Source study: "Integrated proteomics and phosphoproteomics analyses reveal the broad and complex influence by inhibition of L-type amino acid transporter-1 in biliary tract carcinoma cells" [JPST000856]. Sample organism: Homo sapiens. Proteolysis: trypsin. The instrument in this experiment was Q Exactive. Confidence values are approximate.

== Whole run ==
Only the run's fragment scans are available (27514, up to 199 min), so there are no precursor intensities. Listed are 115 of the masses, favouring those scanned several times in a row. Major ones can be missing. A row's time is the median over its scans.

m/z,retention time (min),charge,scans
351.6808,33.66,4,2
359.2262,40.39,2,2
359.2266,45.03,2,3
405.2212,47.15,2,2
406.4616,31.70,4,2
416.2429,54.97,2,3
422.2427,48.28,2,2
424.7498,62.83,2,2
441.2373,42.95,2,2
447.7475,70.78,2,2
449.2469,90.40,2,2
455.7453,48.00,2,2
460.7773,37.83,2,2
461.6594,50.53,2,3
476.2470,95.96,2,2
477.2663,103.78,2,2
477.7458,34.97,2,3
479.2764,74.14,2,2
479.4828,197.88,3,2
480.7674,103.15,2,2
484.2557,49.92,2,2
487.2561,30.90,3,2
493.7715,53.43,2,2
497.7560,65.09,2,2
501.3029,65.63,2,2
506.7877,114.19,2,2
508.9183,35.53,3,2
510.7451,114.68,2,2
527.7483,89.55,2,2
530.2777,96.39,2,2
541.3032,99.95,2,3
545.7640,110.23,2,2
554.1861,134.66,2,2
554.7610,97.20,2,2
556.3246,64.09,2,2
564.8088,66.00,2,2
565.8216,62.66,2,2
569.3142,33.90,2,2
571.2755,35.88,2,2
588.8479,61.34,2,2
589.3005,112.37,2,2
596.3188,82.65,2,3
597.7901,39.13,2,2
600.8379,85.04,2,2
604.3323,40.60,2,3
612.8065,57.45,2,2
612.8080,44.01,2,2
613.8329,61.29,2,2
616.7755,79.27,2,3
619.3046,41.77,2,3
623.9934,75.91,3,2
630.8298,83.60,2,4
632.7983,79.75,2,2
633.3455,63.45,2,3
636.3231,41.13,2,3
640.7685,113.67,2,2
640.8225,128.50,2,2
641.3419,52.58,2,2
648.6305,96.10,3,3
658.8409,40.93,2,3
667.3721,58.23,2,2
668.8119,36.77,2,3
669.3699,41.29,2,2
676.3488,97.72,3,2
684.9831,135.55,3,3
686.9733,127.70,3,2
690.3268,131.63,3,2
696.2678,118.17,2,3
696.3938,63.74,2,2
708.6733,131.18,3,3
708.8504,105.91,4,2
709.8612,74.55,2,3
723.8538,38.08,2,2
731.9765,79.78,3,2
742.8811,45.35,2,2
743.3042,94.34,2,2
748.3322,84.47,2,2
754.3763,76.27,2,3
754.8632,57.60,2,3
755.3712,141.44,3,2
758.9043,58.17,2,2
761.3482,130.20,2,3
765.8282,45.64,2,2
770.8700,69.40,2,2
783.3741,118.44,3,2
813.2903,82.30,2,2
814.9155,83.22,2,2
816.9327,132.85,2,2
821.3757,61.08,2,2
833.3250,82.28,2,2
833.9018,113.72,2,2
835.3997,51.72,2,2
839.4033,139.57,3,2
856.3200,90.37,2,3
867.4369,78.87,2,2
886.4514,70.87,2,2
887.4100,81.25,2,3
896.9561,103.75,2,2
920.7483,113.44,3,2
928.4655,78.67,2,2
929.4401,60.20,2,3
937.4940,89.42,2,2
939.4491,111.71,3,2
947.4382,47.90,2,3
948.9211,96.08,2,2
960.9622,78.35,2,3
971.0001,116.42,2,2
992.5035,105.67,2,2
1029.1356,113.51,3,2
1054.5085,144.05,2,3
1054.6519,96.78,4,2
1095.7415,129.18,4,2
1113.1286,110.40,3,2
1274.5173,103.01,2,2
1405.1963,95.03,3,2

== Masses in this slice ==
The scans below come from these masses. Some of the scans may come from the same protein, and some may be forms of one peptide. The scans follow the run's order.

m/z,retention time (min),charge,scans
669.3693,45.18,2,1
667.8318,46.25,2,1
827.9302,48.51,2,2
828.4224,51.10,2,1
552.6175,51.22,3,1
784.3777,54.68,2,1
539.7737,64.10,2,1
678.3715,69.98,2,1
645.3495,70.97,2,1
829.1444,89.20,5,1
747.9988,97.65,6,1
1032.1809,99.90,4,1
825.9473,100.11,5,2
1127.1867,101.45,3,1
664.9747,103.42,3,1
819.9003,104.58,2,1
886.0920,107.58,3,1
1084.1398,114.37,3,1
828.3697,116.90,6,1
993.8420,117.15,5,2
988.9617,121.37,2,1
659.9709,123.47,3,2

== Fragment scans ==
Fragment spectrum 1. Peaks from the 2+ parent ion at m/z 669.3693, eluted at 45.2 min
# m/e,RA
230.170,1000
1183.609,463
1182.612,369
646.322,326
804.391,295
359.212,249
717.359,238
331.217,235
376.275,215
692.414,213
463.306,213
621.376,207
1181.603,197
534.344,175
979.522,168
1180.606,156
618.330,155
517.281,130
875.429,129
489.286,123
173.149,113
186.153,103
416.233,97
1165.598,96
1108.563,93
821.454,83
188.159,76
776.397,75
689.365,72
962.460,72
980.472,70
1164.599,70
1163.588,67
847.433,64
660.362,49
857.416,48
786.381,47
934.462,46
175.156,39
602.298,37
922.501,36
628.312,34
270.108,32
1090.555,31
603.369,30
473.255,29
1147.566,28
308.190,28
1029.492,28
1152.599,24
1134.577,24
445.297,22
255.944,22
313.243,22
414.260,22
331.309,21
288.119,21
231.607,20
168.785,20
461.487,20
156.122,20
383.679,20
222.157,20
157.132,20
Match: [TMT6plex]-EGTEASASK[TMT6plex] [99%]
Source protein: Signal peptide peptidase (HM13, Q8TCT9)
Fragment matches:
230.170 whole tag
270.108 GTE-H2O internal
288.119 GTE internal
331.217 a(1)
359.212 b(1)
376.275 y(1)
416.233 b(2)
445.297 y(2)-H2O
463.306 y(2)
489.286 a(3)
517.281 b(3)
534.344 y(3)
603.369 y(4)-H2O
618.330 a(4)
621.376 y(4)
628.312 b(4)-H2O
646.322 b(4)
660.362 parent-H2O^2
689.365 a(5)
692.414 y(5)
717.359 b(5)
776.397 a(6)
786.381 b(6)-H2O
804.391 b(6)
821.454 y(6)
847.433 a(7)
857.416 b(7)-H2O
875.429 b(7)
922.501 y(7)
934.462 a(8)
962.460 b(8)
979.522 y(8)

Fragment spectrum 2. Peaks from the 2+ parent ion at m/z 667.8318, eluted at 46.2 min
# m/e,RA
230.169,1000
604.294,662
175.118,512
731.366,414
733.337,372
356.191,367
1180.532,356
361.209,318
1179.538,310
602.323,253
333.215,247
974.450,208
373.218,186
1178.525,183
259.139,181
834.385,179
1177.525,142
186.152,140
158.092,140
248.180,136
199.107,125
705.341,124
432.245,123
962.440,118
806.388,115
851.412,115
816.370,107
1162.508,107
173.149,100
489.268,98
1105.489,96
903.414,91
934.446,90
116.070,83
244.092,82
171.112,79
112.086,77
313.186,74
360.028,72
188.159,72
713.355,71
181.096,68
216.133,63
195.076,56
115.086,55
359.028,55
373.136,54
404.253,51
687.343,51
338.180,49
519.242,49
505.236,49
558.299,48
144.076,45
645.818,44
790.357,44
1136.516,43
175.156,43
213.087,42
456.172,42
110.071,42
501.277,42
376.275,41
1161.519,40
Match: [TMT6plex]-MAGDETQPTR [99%]
Source protein: Splicing regulatory glutamine/lysine-rich protein 1 (SREK1, Q8WXA9)
Fragment matches:
112.086 immonium R-NH3
158.092 y(1)-NH3
171.112 PT-CO internal
175.118 y(1)
181.096 PT-H2O internal
199.107 PT internal
230.169 whole tag
244.092 AGD internal
259.139 y(2)-NH3
333.215 a(1)
356.191 y(3)-NH3
361.209 b(1)
373.136 AGDE internal
373.218 y(3)
404.253 a(2)
432.245 b(2)
489.268 b(3)
501.277 y(4)
602.323 y(5)
604.294 b(4)
705.341 a(5)
713.355 y(6)-H2O
731.366 y(6)
733.337 b(5)
806.388 a(6)
816.370 b(6)-H2O
834.385 b(6)
903.414 y(8)
934.446 a(7)
962.440 b(7)
974.450 y(9)

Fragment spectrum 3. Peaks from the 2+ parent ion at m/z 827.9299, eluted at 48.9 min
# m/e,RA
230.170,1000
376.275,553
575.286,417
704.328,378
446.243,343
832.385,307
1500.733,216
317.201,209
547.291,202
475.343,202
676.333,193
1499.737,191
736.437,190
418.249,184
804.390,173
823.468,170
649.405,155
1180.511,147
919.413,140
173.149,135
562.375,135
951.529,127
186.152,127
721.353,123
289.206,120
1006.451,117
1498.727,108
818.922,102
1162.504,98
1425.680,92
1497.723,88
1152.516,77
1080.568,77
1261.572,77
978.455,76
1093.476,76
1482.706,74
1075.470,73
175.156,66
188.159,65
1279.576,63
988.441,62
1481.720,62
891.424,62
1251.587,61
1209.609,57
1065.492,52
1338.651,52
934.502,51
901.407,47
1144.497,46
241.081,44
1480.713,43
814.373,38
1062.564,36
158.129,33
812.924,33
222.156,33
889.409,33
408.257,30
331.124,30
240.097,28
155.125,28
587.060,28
Match: [TMT6plex]-SEEEQSSSSVK[TMT6plex] [99%]
Source protein: Heterogeneous nuclear ribonucleoproteins C1/C2 (HNRNPC, P07910)
Fragment matches:
230.170 whole tag
289.206 a(1)
317.201 b(1)
376.275 y(1)
418.249 a(2)
446.243 b(2)
475.343 y(2)
547.291 a(3)
562.375 y(3)
575.286 b(3)
649.405 y(4)
676.333 a(4)
704.328 b(4)
736.437 y(5)
804.390 a(5)
814.373 b(5)-H2O
818.922 parent-H2O^2
823.468 y(6)
832.385 b(5)
891.424 a(6)
901.407 b(6)-H2O
919.413 b(6)
934.502 y(7)-NH3
951.529 y(7)
978.455 a(7)
988.441 b(7)-H2O
1006.451 b(7)
1062.564 y(8)-H2O
1065.492 a(8)
1075.470 b(8)-H2O
1080.568 y(8)
1093.476 b(8)
1152.516 a(9)
1162.504 b(9)-H2O
1180.511 b(9)
1209.609 y(9)
1251.587 a(10)
1261.572 b(10)-H2O
1279.576 b(10)
1338.651 y(10)

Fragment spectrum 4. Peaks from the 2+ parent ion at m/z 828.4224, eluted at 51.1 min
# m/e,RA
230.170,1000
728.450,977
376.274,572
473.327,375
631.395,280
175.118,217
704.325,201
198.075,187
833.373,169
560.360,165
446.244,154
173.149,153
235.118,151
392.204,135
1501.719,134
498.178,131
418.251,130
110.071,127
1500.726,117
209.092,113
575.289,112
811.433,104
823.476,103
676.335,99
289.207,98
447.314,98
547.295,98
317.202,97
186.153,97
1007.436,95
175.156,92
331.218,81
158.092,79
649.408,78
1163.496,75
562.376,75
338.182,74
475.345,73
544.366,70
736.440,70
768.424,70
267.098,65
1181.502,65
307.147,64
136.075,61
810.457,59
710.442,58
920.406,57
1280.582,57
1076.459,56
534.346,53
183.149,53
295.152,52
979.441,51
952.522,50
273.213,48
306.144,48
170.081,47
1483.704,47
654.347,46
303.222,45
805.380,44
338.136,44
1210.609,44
Compared with scan 3, the neutral mass is about 0.99 Da heavier. Recurring here: that scan's b(3), b(4), y(1), y(2), y(3), y(4), y(5) and y(6). Shifted by that mass: that scan's b(5) to 833.373, b(6) to 920.406, b(7) to 1007.436, b(9) to 1181.502, b(10) to 1280.582.
Match: [TMT6plex]-SEEEQ[Deamidated]SSSSVK[TMT6plex] [99%]
Source protein: Heterogeneous nuclear ribonucleoproteins C1/C2 (HNRNPC, P07910)
Fragment matches:
230.170 whole tag
289.207 a(1)
317.202 b(1)
376.274 y(1)
418.251 a(2)
446.244 b(2)
475.345 y(2)
544.366 y(3)-H2O
547.295 a(3)
562.376 y(3)
575.289 b(3)
631.395 y(4)-H2O
649.408 y(4)
676.335 a(4)
704.325 b(4)
736.440 y(5)
805.380 a(5)
823.476 y(6)
833.373 b(5)
920.406 b(6)
952.522 y(7)
979.441 a(7)
1007.436 b(7)
1076.459 b(8)-H2O
1163.496 b(9)-H2O
1181.502 b(9)
1210.609 y(9)
1280.582 b(10)

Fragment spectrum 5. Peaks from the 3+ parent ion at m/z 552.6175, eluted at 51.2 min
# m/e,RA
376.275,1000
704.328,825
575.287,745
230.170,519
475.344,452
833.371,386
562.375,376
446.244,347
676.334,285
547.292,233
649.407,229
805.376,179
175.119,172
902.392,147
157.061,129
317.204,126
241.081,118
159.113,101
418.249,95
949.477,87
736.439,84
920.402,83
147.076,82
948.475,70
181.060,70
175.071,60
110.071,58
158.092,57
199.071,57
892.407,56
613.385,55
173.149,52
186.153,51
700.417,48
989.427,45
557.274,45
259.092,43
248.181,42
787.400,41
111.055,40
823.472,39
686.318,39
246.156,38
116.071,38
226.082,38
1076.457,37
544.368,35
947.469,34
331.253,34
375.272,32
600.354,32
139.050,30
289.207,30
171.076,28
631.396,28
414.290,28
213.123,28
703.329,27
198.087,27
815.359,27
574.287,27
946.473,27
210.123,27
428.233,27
Same neutral mass as scan 4, in a different charge state and at about the same time. Recurring here: that scan's b(5), b(6), y(1), y(2), y(3), y(4), y(5) and y(6).
Match: [TMT6plex]-SEEEQ[Deamidated]SSSSVK[TMT6plex] [99%]
Source protein: Heterogeneous nuclear ribonucleoproteins C1/C2 (HNRNPC, P07910)
Fragment matches:
147.076 SS-CO internal
157.061 SS-H2O internal
175.071 SS internal
230.170 whole tag
241.081 EE-H2O internal
259.092 EE internal
289.207 a(1)
317.204 b(1)
376.275 y(1)
418.249 a(2)
428.233 b(2)-H2O
446.244 b(2)
475.344 y(2)
544.368 y(3)-H2O
547.292 a(3)
557.274 b(3)-H2O
562.375 y(3)
575.287 b(3)
631.396 y(4)-H2O
649.407 y(4)
676.334 a(4)
686.318 b(4)-H2O
704.328 b(4)
736.439 y(5)
805.376 a(5)
815.359 b(5)-H2O
823.472 y(6)
833.371 b(5)
892.407 a(6)
902.392 b(6)-H2O
920.402 b(6)
989.427 b(7)-H2O
1076.457 b(8)-H2O

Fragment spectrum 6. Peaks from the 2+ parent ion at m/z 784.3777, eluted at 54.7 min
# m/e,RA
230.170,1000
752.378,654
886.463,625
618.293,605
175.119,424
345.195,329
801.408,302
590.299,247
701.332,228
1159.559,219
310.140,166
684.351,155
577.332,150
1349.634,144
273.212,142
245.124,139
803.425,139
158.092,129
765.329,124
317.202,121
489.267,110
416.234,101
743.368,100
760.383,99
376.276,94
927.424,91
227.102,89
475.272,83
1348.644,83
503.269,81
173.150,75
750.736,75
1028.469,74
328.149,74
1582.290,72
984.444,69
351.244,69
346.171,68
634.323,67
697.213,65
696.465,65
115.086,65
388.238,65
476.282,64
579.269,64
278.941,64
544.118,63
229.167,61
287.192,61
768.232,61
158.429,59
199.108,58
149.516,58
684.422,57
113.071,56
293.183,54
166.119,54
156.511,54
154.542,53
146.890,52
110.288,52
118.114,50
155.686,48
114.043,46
Match: [TMT6plex]-N[Deamidated]ASDM[Oxidation]PETITSR [99%]
Source protein: Signal peptide peptidase (HM13, Q8TCT9)
Fragment matches:
158.092 y(1)-NH3
175.119 y(1)
230.170 whole tag
245.124 y(2)-NH3
310.140 PET-H2O internal
317.202 a(1)
328.149 PET internal
345.195 b(1)
346.171 y(3)-NH3
388.238 a(2)
416.234 b(2)
475.272 a(3)
476.282 y(4)
503.269 b(3)
577.332 y(5)
590.299 a(4)
618.293 b(4)
701.332 b(5)-CH4SO
752.378 parent-CH4SO^2
765.329 b(5)
803.425 y(7)
886.463 y(8)-CH4SO
927.424 b(7)-CH4SO
1028.469 b(8)-CH4SO
1159.559 y(11)-CH4SO

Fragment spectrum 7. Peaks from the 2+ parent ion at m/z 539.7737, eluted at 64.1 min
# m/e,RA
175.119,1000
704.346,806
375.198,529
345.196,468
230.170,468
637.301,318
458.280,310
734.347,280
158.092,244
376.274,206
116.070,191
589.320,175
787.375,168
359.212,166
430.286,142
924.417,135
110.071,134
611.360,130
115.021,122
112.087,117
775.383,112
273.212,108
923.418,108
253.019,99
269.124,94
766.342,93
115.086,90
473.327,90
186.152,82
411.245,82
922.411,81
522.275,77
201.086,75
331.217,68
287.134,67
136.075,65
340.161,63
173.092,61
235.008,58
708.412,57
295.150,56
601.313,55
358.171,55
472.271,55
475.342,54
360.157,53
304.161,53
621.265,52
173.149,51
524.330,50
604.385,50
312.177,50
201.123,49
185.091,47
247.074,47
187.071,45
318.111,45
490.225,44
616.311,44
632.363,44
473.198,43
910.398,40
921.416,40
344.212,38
Match: [TMT6plex]-DIMDAQ[Deamidated]R [99%]
Source protein: Signal recognition particle receptor subunit alpha (SRPRA, P08240)
Fragment matches:
112.087 immonium R-NH3
158.092 y(1)-NH3
173.092 AQ[Deamidated]-CO internal
175.119 y(1)
187.071 DA internal
201.086 AQ[Deamidated] internal
230.170 whole tag
247.074 MD internal
287.134 y(2)-NH3
304.161 y(2)
318.111 MDA internal
345.196 b(1)
358.171 y(3)-NH3
360.157 IMD internal
375.198 y(3)
430.286 a(2)
458.280 b(2)
473.198 y(4)-NH3
490.225 y(4)
589.320 b(3)
621.265 y(5)
704.346 b(4)
734.347 y(6)
775.383 b(5)

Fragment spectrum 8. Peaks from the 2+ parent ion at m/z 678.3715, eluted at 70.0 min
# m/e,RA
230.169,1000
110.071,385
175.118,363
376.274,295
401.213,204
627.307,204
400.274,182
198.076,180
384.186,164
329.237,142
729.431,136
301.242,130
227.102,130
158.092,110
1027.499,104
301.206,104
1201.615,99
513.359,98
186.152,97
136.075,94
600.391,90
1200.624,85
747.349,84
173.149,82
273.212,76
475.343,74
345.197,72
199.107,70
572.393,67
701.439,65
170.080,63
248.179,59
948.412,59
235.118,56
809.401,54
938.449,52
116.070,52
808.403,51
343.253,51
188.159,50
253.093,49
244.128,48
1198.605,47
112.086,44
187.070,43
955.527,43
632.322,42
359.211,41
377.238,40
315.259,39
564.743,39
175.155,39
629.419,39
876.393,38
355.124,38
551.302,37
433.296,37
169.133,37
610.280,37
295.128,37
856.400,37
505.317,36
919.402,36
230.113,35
Match: [TMT6plex]-VALSEPQ[Deamidated]PER [98%]
Source protein: Serrate RNA effector molecule homolog (SRRT, Q9BXP5)
Fragment matches:
112.086 immonium R-NH3
158.092 y(1)-NH3
175.118 y(1)
230.169 whole tag
301.242 a(1)
329.237 b(1)
384.186 y(3)-NH3
400.274 b(2)
401.213 y(3)
513.359 b(3)
572.393 a(4)
600.391 b(4)
610.280 y(5)-NH3
627.307 y(5)
701.439 a(5)
729.431 b(5)
938.449 y(8)-H2O
955.527 b(7)
1027.499 y(9)

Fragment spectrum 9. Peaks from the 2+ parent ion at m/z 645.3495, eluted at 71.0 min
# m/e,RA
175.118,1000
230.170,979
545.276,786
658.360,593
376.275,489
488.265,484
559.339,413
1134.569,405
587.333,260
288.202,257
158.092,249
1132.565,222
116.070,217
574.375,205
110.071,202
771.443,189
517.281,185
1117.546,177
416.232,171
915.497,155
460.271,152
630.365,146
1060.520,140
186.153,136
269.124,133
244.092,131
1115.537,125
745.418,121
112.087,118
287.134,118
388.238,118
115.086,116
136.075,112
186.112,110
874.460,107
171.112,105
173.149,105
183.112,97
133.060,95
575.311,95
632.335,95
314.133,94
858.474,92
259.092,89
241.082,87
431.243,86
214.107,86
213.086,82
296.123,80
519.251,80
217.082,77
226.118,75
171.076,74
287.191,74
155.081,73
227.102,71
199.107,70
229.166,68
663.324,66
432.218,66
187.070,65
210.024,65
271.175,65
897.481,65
Match: [TMT6plex]-GEEILSGAQ[Deamidated]R [99%]
Source protein: Aspartate--tRNA ligase, cytoplasmic (DARS1, P14868)
Fragment matches:
112.087 immonium R-NH3
158.092 y(1)-NH3
175.118 y(1)
230.170 whole tag
287.134 y(2)-NH3
287.191 b(1)
388.238 a(2)
416.232 b(2)
432.218 y(4)
517.281 a(3)
519.251 y(5)
545.276 b(3)
630.365 a(4)
632.335 y(6)
658.360 b(4)
745.418 y(7)
771.443 b(5)
858.474 b(6)
874.460 y(8)
897.481 b(7)-H2O
915.497 b(7)

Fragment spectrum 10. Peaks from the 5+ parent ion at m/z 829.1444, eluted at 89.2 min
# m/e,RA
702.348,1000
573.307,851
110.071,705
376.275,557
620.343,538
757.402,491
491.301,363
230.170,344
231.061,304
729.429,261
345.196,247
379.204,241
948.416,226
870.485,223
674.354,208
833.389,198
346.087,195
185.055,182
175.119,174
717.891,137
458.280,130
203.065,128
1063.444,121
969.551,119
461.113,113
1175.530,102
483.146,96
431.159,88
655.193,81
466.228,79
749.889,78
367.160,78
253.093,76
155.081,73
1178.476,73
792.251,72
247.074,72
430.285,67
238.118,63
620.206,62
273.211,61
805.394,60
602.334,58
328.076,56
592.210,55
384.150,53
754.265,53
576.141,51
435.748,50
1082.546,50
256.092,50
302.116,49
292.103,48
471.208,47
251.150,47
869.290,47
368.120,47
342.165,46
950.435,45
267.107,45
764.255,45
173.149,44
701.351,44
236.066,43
Match: [TMT6plex]-DLDEMDDDDDDDDVGDHDDDHPGM[Oxidation]EVVLHEDK[TMT6plex] [90%]
Source protein: 116 kDa U5 small nuclear ribonucleoprotein component (EFTUD2, Q15029)
Fragment matches:
110.071 immonium H
155.081 PG internal
203.065 DD-CO internal
230.170 whole tag
231.061 DD internal
247.074 MD internal
251.150 LH internal
253.093 DH internal
267.107 HE internal
302.116 PGM[Oxidation] internal
345.196 b(1)
346.087 DDD internal
368.120 DHD internal
376.275 y(1)
379.204 y(4)^2
430.285 a(2)
431.159 PGM[Oxidation]E internal
435.748 y(5)^2
458.280 b(2)
461.113 DDDD internal
483.146 DHDD internal
491.301 y(2)
573.307 b(3)
602.334 y(3)-H2O
620.343 y(3)
674.354 a(4)
702.348 b(4)
717.891 y(11)-CH4SO^2
749.889 y(11)^2
757.402 y(4)
805.394 a(5)
833.389 b(5)
870.485 y(5)
948.416 b(6)
969.551 y(6)
1063.444 b(7)
1178.476 b(8)

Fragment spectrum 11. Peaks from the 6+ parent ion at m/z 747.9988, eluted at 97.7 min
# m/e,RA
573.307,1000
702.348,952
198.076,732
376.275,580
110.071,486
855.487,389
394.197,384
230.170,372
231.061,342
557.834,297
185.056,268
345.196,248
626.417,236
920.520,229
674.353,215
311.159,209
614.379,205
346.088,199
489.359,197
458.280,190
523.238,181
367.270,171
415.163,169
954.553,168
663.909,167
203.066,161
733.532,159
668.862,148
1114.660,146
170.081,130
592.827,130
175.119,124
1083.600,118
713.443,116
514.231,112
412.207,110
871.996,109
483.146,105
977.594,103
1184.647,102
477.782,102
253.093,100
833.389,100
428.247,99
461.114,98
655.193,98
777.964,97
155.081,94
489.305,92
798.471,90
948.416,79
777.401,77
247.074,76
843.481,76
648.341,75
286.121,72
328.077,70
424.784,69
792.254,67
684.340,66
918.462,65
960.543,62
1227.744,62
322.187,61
Compared with scan 10, this peptide measures about 341.26 Da heavier. The peaks in common include that scan's b(1), b(2), b(3), b(4), b(5), b(6) and y(1). Moved by the same mass, divided by the ion's charge: that scan's y(11)^2 to 920.520 (y(12)^2 here).
Match: [TMT6plex]-DLDEMDDDDDDDDVGDHDDDHPGMEVVLHEDK[TMT6plex]K[TMT6plex] [99%]
Source protein: 116 kDa U5 small nuclear ribonucleoprotein component (EFTUD2, Q15029)
Fragment matches:
110.071 immonium H
155.081 PG internal
203.066 DD-CO internal
230.170 whole tag
231.061 DD internal
247.074 MD internal
253.093 DH internal
286.121 PGM internal
345.196 b(1)
346.088 DDD internal
367.270 y(2)^2
376.275 y(1)
415.163 PGME internal
424.784 y(3)^2
458.280 b(2)
461.114 DDDD internal
483.146 DHDD internal
489.305 y(4)^2
514.231 PGMEV internal
557.834 y(5)^2
573.307 b(3)
614.379 y(6)^2
663.909 y(7)^2
674.353 a(4)
684.340 b(4)-H2O
702.348 b(4)
713.443 y(8)^2
733.532 y(2)
777.964 y(9)^2
833.389 b(5)
843.481 y(10)^2
871.996 y(11)^2
920.520 y(12)^2
948.416 b(6)
977.594 y(4)
1114.660 y(5)
1227.744 y(6)

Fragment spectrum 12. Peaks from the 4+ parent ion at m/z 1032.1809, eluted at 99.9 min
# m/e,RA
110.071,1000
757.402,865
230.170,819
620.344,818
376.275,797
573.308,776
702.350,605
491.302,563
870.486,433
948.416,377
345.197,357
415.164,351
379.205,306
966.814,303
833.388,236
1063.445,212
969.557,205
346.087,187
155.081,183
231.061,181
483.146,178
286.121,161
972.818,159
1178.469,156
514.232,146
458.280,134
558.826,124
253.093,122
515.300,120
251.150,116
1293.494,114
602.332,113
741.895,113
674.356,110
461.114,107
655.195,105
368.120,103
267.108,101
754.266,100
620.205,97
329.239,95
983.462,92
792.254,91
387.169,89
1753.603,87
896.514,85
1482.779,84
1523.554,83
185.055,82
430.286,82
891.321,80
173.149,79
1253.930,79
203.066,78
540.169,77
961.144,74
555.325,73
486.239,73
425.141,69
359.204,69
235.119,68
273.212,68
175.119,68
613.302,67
Against scan 10, the neutral mass is about 15.99 Da lighter. The peaks in common include that scan's b(8), y(1), y(2), y(3), y(4), y(4)^2, y(5) and y(6). Moved by the same mass, divided by the ion's charge: scan 10's y(11)^2 to 741.895.
Match: [TMT6plex]-DLDEMDDDDDDDDVGDHDDDHPGMEVVLHEDK[TMT6plex] [99%]
Source protein: 116 kDa U5 small nuclear ribonucleoprotein component (EFTUD2, Q15029)
Fragment matches:
110.071 immonium H
155.081 PG internal
203.066 DD-CO internal
230.170 whole tag
231.061 DD internal
235.119 HP internal
251.150 LH internal
253.093 DH internal
267.108 HE internal
286.121 PGM internal
345.197 b(1)
346.087 DDD internal
368.120 DHD internal
376.275 y(1)
379.205 y(4)^2
415.164 PGME internal
425.141 GDHD internal
430.286 a(2)
458.280 b(2)
461.114 DDDD internal
483.146 DHDD internal
491.302 y(2)
514.232 PGMEV internal
573.308 b(3)
602.332 y(3)-H2O
613.302 PGMEVV internal
620.344 y(3)
674.356 a(4)
702.350 b(4)
741.895 y(11)^2
757.402 y(4)
833.388 b(5)
870.486 y(5)
948.416 b(6)
969.557 y(6)
1063.445 b(7)
1178.469 b(8)
1253.930 b(20)^2
1293.494 b(9)
1482.779 y(11)
1523.554 b(11)
1753.603 b(13)

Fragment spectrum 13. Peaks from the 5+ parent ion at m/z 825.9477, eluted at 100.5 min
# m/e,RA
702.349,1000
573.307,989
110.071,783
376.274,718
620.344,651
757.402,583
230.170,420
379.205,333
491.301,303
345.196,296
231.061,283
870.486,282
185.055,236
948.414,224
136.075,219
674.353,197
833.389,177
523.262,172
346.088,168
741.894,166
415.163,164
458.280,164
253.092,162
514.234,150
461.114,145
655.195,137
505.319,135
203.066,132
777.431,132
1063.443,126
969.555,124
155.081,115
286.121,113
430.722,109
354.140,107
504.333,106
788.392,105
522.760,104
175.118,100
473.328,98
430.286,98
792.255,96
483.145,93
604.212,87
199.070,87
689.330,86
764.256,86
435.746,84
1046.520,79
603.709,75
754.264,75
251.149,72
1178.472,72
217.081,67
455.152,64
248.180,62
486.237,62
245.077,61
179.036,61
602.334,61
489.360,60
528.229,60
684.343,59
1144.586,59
Same neutral mass as scan 12, at another charge. Shared peaks include that scan's y(1), y(2), y(3), y(4), y(4)^2, y(5), y(6) and y(11)^2.
Match: [TMT6plex]-DLDEMDDDDDDDDVGDHDDDHPGMEVVLHEDK[TMT6plex] [90%]
Source protein: 116 kDa U5 small nuclear ribonucleoprotein component (EFTUD2, Q15029)
Fragment matches:
110.071 immonium H
155.081 PG internal
203.066 DD-CO internal
217.081 DE-CO internal
230.170 whole tag
231.061 DD internal
245.077 DE internal
251.149 LH internal
253.092 DH internal
286.121 PGM internal
345.196 b(1)
346.088 DDD internal
376.274 y(1)
379.205 y(4)^2
415.163 PGME internal
430.286 a(2)
435.746 y(5)^2
458.280 b(2)
461.114 DDDD internal
483.145 DHDD internal
491.301 y(2)
514.234 PGMEV internal
573.307 b(3)
602.334 y(3)-H2O
620.344 y(3)
674.353 a(4)
684.343 b(4)-H2O
702.349 b(4)
741.894 y(11)^2
757.402 y(4)
833.389 b(5)
870.486 y(5)
948.414 b(6)
969.555 y(6)
1063.443 b(7)
1178.472 b(8)

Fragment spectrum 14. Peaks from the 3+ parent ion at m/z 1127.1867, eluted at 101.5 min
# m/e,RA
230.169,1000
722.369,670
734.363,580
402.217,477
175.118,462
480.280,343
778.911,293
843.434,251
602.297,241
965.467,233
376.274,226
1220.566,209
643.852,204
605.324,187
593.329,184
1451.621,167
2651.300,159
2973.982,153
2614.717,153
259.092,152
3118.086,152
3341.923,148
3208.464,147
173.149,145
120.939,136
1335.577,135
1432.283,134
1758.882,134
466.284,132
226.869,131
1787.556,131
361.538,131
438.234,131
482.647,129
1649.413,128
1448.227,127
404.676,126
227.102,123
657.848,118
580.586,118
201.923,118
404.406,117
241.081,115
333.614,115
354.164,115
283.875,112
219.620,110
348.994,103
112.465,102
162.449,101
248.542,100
Match: [TMT6plex]-GDAEK[TMT6plex]PEEELEEDDDEELDETLSER [99%]
Source protein: Mitochondrial import receptor subunit TOM22 homolog (TOMM22, Q9NS69)
Fragment matches:
175.118 y(1)
227.102 PE internal
230.169 whole tag
241.081 EE-H2O internal
259.092 EE internal
402.217 b(2)
480.280 b(5)^2
593.329 b(7)^2
602.297 b(4)
605.324 y(5)
657.848 b(8)^2
722.369 b(9)^2
734.363 y(6)
778.911 b(10)^2
843.434 b(11)^2
965.467 b(13)^2
1220.566 y(10)
1335.577 y(11)

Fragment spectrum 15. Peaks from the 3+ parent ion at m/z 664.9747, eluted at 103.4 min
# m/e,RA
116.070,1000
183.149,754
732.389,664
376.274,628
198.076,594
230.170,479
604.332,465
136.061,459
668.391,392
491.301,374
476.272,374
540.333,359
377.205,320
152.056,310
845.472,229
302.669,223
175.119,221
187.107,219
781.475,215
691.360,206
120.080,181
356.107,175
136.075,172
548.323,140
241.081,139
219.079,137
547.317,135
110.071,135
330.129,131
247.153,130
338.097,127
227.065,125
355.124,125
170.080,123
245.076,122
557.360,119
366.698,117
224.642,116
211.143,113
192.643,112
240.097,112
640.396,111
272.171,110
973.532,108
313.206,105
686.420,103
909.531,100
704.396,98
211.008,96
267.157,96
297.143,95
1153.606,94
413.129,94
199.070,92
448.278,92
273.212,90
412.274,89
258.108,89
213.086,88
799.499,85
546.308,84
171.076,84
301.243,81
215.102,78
Match: [TMT6plex]-M[Oxidation]VQQLQEDVDMEDAP [99%]
Source protein: Probable ribosome biogenesis protein RLP24 (RSL24D1, Q9UHA3)
Fragment matches:
116.070 y(1)
187.107 y(2)
230.170 whole tag
330.129 DVD internal
377.205 b(1)
412.274 b(2)-CH4SO
448.278 a(2)
476.272 b(2)
540.333 b(3)-CH4SO
604.332 b(3)
668.391 b(4)-CH4SO
704.396 a(4)
732.389 b(4)
781.475 b(5)-CH4SO
845.472 b(5)
909.531 b(6)-CH4SO
973.532 b(6)
1153.606 b(8)-CH4SO

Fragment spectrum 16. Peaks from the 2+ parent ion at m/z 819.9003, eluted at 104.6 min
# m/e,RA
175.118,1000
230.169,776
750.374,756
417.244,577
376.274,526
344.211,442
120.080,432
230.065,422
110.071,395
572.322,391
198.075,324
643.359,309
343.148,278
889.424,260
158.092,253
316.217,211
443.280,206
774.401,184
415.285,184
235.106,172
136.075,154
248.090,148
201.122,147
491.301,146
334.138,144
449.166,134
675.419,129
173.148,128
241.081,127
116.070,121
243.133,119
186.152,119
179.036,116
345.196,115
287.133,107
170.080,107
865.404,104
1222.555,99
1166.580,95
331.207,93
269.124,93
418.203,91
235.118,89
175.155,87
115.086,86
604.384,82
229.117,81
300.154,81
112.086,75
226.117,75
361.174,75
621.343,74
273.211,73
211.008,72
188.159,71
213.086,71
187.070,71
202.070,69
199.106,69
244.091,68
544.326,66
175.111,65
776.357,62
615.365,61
Match: [TMT6plex]-NVEAMN[Deamidated]FADIER [99%]
Source protein: Dihydrolipoyllysine-residue succinyltransferase component of 2-oxoglutarate dehydrogenase complex, mitochondrial (DLST, P36957)
Fragment matches:
112.086 immonium R-NH3
120.080 immonium F
158.092 y(1)-NH3
175.118 y(1)
187.070 AD internal
201.122 VE-CO internal
229.117 VE internal
230.169 whole tag
243.133 IE internal
287.133 y(2)-NH3
300.154 VEA internal
316.217 a(1)
334.138 N[Deamidated]FA internal
344.211 b(1)
415.285 a(2)
417.244 y(3)
443.280 b(2)
449.166 N[Deamidated]FAD internal
544.326 a(3)
572.322 b(3)
615.365 a(4)
643.359 b(4)
750.374 y(6)
774.401 b(5)
865.404 y(7)
889.424 b(6)
1222.555 b(9)

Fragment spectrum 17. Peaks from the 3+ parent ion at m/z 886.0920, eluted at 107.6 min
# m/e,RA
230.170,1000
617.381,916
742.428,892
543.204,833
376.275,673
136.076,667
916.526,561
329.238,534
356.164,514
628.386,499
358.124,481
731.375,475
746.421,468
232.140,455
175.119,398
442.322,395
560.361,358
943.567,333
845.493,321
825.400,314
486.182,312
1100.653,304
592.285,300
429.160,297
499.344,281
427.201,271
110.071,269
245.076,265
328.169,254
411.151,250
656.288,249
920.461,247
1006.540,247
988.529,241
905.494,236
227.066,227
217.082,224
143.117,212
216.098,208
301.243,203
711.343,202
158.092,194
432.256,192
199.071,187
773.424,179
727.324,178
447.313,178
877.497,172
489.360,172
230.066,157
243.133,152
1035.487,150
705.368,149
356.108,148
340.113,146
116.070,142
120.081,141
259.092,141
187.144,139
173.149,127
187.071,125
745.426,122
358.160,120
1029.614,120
Match: [TMT6plex]-VLGENYTLEDEEDSQIC[Carbamidomethyl]TVGR [99%]
Source protein: 116 kDa U5 small nuclear ribonucleoprotein component (EFTUD2, Q15029)
Fragment matches:
136.076 immonium Y
158.092 y(1)-NH3
175.119 y(1)
230.170 whole tag
232.140 y(2)
301.243 a(1)
329.238 b(1)
358.160 LED internal
432.256 y(4)
442.322 b(2)
499.344 b(3)
592.285 y(5)
628.386 b(4)
705.368 y(6)
742.428 b(5)
877.497 a(6)
905.494 b(6)
920.461 y(8)
988.529 b(7)-H2O
1006.540 b(7)
1035.487 y(9)

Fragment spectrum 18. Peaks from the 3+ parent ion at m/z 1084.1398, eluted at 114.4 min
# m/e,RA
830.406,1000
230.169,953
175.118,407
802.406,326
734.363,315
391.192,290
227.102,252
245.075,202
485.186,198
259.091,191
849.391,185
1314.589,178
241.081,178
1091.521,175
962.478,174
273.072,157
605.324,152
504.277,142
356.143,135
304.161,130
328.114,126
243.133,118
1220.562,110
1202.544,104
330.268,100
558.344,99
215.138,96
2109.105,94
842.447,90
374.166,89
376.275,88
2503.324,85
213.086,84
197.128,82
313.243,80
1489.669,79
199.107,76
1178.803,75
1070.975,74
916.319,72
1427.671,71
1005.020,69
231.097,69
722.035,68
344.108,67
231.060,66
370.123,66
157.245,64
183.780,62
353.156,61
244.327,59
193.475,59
Compared with scan 14, this peptide measures about 129.14 Da lighter. The peaks in common include scan 14's y(1), y(5), y(6) and y(10).
Match: [TMT6plex]-GDAEK[Succinyl]PEEELEEDDDEELDETLSER [90%]
Source protein: Mitochondrial import receptor subunit TOM22 homolog (TOMM22, Q9NS69)
Fragment matches:
175.118 y(1)
197.128 TL-H2O internal
199.107 PE-CO internal
213.086 ET-H2O internal
215.138 TL internal
227.102 PE internal
230.169 whole tag
231.060 DD internal
231.097 ET internal
241.081 EE-H2O internal
243.133 EL internal
245.075 ED internal
259.091 EE internal
304.161 y(2)
356.143 PEE internal
374.166 y(3)-NH3
391.192 y(3)
485.186 PEEE internal
504.277 y(4)
605.324 y(5)
734.363 y(6)
830.406 b(5)
849.391 y(7)
962.478 y(8)
1091.521 y(9)
1202.544 y(10)-H2O
1220.562 y(10)
1314.589 b(9)
1427.671 b(10)

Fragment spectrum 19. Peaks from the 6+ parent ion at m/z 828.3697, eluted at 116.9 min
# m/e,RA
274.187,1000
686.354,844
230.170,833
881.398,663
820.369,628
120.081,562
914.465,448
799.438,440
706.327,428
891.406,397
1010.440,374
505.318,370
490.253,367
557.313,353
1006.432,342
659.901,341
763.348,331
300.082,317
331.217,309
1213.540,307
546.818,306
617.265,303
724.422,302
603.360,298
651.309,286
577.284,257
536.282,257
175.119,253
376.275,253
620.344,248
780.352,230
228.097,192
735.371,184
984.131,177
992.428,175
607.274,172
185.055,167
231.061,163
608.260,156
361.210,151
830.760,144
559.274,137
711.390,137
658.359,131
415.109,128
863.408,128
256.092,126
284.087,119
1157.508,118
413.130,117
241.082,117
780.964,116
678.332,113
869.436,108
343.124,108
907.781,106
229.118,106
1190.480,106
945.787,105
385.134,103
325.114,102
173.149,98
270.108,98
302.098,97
Match: [TMT6plex]-MESEGGADDS[Phospho]AEEGDLLDDDDNEDRGDDQLELIK[TMT6plex]DDEK[TMT6plex] [99%]
Source protein: Heterogeneous nuclear ribonucleoproteins C1/C2 (HNRNPC, P07910)
Fragment matches:
230.170 whole tag
302.098 ADD internal
361.210 b(1)
376.275 y(1)
490.253 b(2)
505.318 y(2)
546.818 y(5)^2
559.274 b(3)-H2O
577.284 b(3)
603.360 y(6)^2
620.344 y(3)
659.901 y(7)^2
678.332 a(4)
706.327 b(4)
711.390 y(14)^3
724.422 y(8)^2
735.371 y(4)
763.348 b(5)
780.964 y(9)^2
820.369 b(6)
830.760 y(17)^3
863.408 a(7)
891.406 b(7)
945.787 y(20)^3
984.131 y(21)^3
1006.432 b(8)
1190.480 b(10)-H3PO4

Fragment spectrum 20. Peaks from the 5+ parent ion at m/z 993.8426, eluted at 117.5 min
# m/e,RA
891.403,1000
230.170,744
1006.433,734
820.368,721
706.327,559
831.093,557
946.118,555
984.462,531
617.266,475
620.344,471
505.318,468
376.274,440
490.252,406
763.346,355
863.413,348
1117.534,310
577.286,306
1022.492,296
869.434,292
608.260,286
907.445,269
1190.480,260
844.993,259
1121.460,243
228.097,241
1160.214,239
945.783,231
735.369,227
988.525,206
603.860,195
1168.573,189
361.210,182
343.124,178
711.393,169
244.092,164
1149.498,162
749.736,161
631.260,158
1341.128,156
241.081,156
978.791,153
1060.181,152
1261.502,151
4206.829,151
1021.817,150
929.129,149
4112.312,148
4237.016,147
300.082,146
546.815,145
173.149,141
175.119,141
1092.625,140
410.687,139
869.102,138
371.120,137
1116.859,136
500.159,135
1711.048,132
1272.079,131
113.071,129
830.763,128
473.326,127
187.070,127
Same neutral mass as scan 19, at another charge. The peaks in common include that scan's y(1), y(2), y(3), y(4), y(5)^2, y(14)^3, y(17)^3 and y(20)^3.
Match: [TMT6plex]-MESEGGADDS[Phospho]AEEGDLLDDDDNEDRGDDQLELIK[TMT6plex]DDEK[TMT6plex] [99%]
Source protein: Heterogeneous nuclear ribonucleoproteins C1/C2 (HNRNPC, P07910)
Fragment matches:
187.070 EG internal
230.170 whole tag
244.092 NE internal
361.210 b(1)
376.274 y(1)
490.252 b(2)
505.318 y(2)
546.815 y(5)^2
577.286 b(3)
620.344 y(3)
706.327 b(4)
711.393 y(14)^3
735.369 y(4)
749.736 y(15)^3
763.346 b(5)
820.368 b(6)
830.763 y(17)^3
844.993 y(10)^2
863.413 a(7)
869.102 y(18)^3
869.434 y(18)^3 iso1
891.403 b(7)
907.445 y(19)^3
945.783 y(20)^3
946.118 y(20)^3 iso1
988.525 y(13)^2
1006.433 b(8)
1021.817 y(22)^3
1092.625 y(5)
1116.859 y(25)^3
1121.460 b(9)
1190.480 b(10)-H3PO4

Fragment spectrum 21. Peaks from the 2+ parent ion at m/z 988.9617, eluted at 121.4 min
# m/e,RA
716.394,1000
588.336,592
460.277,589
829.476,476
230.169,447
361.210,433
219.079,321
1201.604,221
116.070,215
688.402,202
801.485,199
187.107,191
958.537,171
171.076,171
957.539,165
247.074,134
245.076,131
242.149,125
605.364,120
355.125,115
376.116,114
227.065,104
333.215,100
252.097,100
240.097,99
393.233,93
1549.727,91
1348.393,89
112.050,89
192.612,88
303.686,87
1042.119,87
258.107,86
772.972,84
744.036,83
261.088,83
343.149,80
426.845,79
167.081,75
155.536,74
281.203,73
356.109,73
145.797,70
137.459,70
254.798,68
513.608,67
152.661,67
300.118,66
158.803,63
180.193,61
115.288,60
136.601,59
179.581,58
Relative to scan 15, this peptide measures about 15.99 Da lighter. Recurring here: scan 15's y(1) and y(2). Shifted by that mass: scan 15's b(1) to 361.210, b(2) to 460.277, b(3) to 588.336, b(4) to 716.394, b(5) to 829.476.
Match: [TMT6plex]-MVQQLQEDVDMEDAP [99%]
Source protein: Probable ribosome biogenesis protein RLP24 (RSL24D1, Q9UHA3)
Fragment matches:
116.070 y(1)
187.107 y(2)
219.079 DM-CO internal
227.065 ED-H2O internal
230.169 whole tag
240.097 QE-H2O internal
242.149 QL internal
245.076 ED internal
247.074 DM internal
258.107 QE internal
261.088 ME internal
333.215 a(1)
361.210 b(1)
376.116 DME internal
460.277 b(2)
588.336 b(3)
688.402 a(4)
716.394 b(4)
801.485 a(5)
829.476 b(5)
957.539 b(6)
958.537 b(6) iso1
1201.604 b(8)

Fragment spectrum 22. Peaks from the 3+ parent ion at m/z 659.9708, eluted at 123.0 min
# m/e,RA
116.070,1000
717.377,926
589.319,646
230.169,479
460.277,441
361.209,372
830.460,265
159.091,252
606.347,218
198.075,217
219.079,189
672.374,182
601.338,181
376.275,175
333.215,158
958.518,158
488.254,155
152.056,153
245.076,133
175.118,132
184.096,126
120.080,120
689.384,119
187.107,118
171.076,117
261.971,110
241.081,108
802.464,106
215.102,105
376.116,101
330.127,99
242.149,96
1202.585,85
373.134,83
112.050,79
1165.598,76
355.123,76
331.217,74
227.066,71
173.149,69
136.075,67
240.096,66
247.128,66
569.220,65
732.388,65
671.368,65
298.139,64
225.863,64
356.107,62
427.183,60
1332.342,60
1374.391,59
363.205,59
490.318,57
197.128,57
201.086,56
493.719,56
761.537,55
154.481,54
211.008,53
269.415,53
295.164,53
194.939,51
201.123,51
Compared with scan 21, this peptide measures about 0.98 Da heavier. Recurring here: that scan's b(1), b(2), y(1) and y(2). Moved by the same mass: that scan's b(3) to 589.319, b(4) to 717.377, b(5) to 830.460, b(6) to 958.518, b(8) to 1202.585.
Match: [TMT6plex]-MVQ[Deamidated]QLQEDVDMEDAP [99%]
Source protein: Probable ribosome biogenesis protein RLP24 (RSL24D1, Q9UHA3)
Fragment matches:
116.070 y(1)
187.107 y(2)
215.102 DV internal
227.066 ED-H2O internal
230.169 whole tag
242.149 QL internal
245.076 ED internal
330.127 DVD internal
333.215 a(1)
355.123 QED-H2O internal
361.209 b(1)
373.134 QED internal
376.116 DME internal
460.277 b(2)
589.319 b(3)
689.384 a(4)
717.377 b(4)
802.464 a(5)
830.460 b(5)
958.518 b(6)
1202.585 b(8)

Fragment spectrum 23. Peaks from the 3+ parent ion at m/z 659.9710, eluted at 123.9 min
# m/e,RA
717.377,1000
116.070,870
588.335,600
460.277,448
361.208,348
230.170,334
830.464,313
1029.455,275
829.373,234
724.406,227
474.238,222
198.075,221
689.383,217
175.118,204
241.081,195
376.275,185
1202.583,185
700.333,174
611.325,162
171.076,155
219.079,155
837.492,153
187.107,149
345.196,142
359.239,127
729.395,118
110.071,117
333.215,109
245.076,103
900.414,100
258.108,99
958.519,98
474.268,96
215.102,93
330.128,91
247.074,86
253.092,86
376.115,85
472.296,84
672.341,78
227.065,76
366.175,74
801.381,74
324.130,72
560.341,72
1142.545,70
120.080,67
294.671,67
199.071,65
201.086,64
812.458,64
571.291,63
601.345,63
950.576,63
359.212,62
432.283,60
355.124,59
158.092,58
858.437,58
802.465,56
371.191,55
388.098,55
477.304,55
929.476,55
The same precursor as scan 22. A modification may sit on another residue here, which would move the fragments between the two sites. The peaks in common include scan 22's b(1), b(2), b(4), b(5), b(6), b(8), y(1) and y(2).
Match: [TMT6plex]-MVQQ[Deamidated]LQEDVDMEDAP [99%]
Source protein: Probable ribosome biogenesis protein RLP24 (RSL24D1, Q9UHA3)
Fragment matches:
116.070 y(1)
187.107 y(2)
215.102 DV internal
219.079 DM-CO internal
227.065 ED-H2O internal
230.170 whole tag
245.076 ED internal
247.074 DM internal
258.108 QQ[Deamidated] internal
330.128 DVD internal
333.215 a(1)
361.208 b(1)
371.191 QQ[Deamidated]L internal
376.115 DME internal
432.283 a(2)
460.277 b(2)
560.341 a(3)
588.335 b(3)
689.383 a(4)
717.377 b(4)
802.465 a(5)
812.458 b(5)-H2O
830.464 b(5)
958.519 b(6)
1202.583 b(8)

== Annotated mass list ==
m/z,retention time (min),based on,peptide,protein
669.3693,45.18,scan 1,[TMT6plex]-EGTEASASK[TMT6plex],HM13
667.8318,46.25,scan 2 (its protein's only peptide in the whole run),[TMT6plex]-MAGDETQPTR,SREK1 (rests on one peptide)
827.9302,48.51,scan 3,[TMT6plex]-SEEEQSSSSVK[TMT6plex],HNRNPC
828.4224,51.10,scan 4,[TMT6plex]-SEEEQ[Deamidated]SSSSVK[TMT6plex],HNRNPC
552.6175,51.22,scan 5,[TMT6plex]-SEEEQ[Deamidated]SSSSVK[TMT6plex],HNRNPC
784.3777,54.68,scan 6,[TMT6plex]-N[Deamidated]ASDM[Oxidation]PETITSR,HM13
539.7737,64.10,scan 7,[TMT6plex]-DIMDAQ[Deamidated]R,SRPRA
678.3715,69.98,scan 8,[TMT6plex]-VALSEPQ[Deamidated]PER,SRRT
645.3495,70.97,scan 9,[TMT6plex]-GEEILSGAQ[Deamidated]R,DARS1
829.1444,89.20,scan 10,[TMT6plex]-DLDEMDDDDDDDDVGDHDDDHPGM[Oxidation]EVVLHEDK[TMT6plex],EFTUD2
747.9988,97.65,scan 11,[TMT6plex]-DLDEMDDDDDDDDVGDHDDDHPGMEVVLHEDK[TMT6plex]K[TMT6plex],EFTUD2
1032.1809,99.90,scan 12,[TMT6plex]-DLDEMDDDDDDDDVGDHDDDHPGMEVVLHEDK[TMT6plex],EFTUD2
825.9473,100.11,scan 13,[TMT6plex]-DLDEMDDDDDDDDVGDHDDDHPGMEVVLHEDK[TMT6plex],EFTUD2
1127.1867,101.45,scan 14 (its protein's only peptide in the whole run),[TMT6plex]-GDAEK[TMT6plex]PEEELEEDDDEELDETLSER,TOMM22 (rests on one peptide)
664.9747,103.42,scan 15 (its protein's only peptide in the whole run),[TMT6plex]-M[Oxidation]VQQLQEDVDMEDAP,RSL24D1 (rests on one peptide)
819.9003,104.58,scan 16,[TMT6plex]-NVEAMN[Deamidated]FADIER,DLST
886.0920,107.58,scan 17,[TMT6plex]-VLGENYTLEDEEDSQIC[Carbamidomethyl]TVGR,EFTUD2
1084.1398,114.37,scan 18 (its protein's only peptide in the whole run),[TMT6plex]-GDAEK[Succinyl]PEEELEEDDDEELDETLSER,TOMM22 (rests on one peptide)
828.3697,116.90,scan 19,[TMT6plex]-MESEGGADDS[Phospho]AEEGDLLDDDDNEDRGDDQLELIK[TMT6plex]DDEK[TMT6plex],HNRNPC
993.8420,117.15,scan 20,[TMT6plex]-MESEGGADDS[Phospho]AEEGDLLDDDDNEDRGDDQLELIK[TMT6plex]DDEK[TMT6plex],HNRNPC
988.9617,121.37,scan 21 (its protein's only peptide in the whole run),[TMT6plex]-MVQQLQEDVDMEDAP,RSL24D1 (rests on one peptide)
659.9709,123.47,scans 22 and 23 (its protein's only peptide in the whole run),[TMT6plex]-MVQQ[Deamidated]LQEDVDMEDAP,RSL24D1 (rests on one peptide)

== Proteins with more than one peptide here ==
- Scans 1 and 6: 2 peptides of Signal peptide peptidase (HM13, Q8TCT9). These scans cover residues 62-73 and 362-370 of its 377 residues.
- Scans 3, 4, 5, 19 and 20: 2 peptides of Heterogeneous nuclear ribonucleoproteins C1/C2 (HNRNPC, P07910). These scans cover residues 233-243 and 251-288 of its 306 residues.
- Scans 10, 11, 12, 13 and 17: 3 peptides of 116 kDa U5 small nuclear ribonucleoprotein component (EFTUD2, Q15029). These scans cover residues 32-64 and 509-529 of its 972 residues.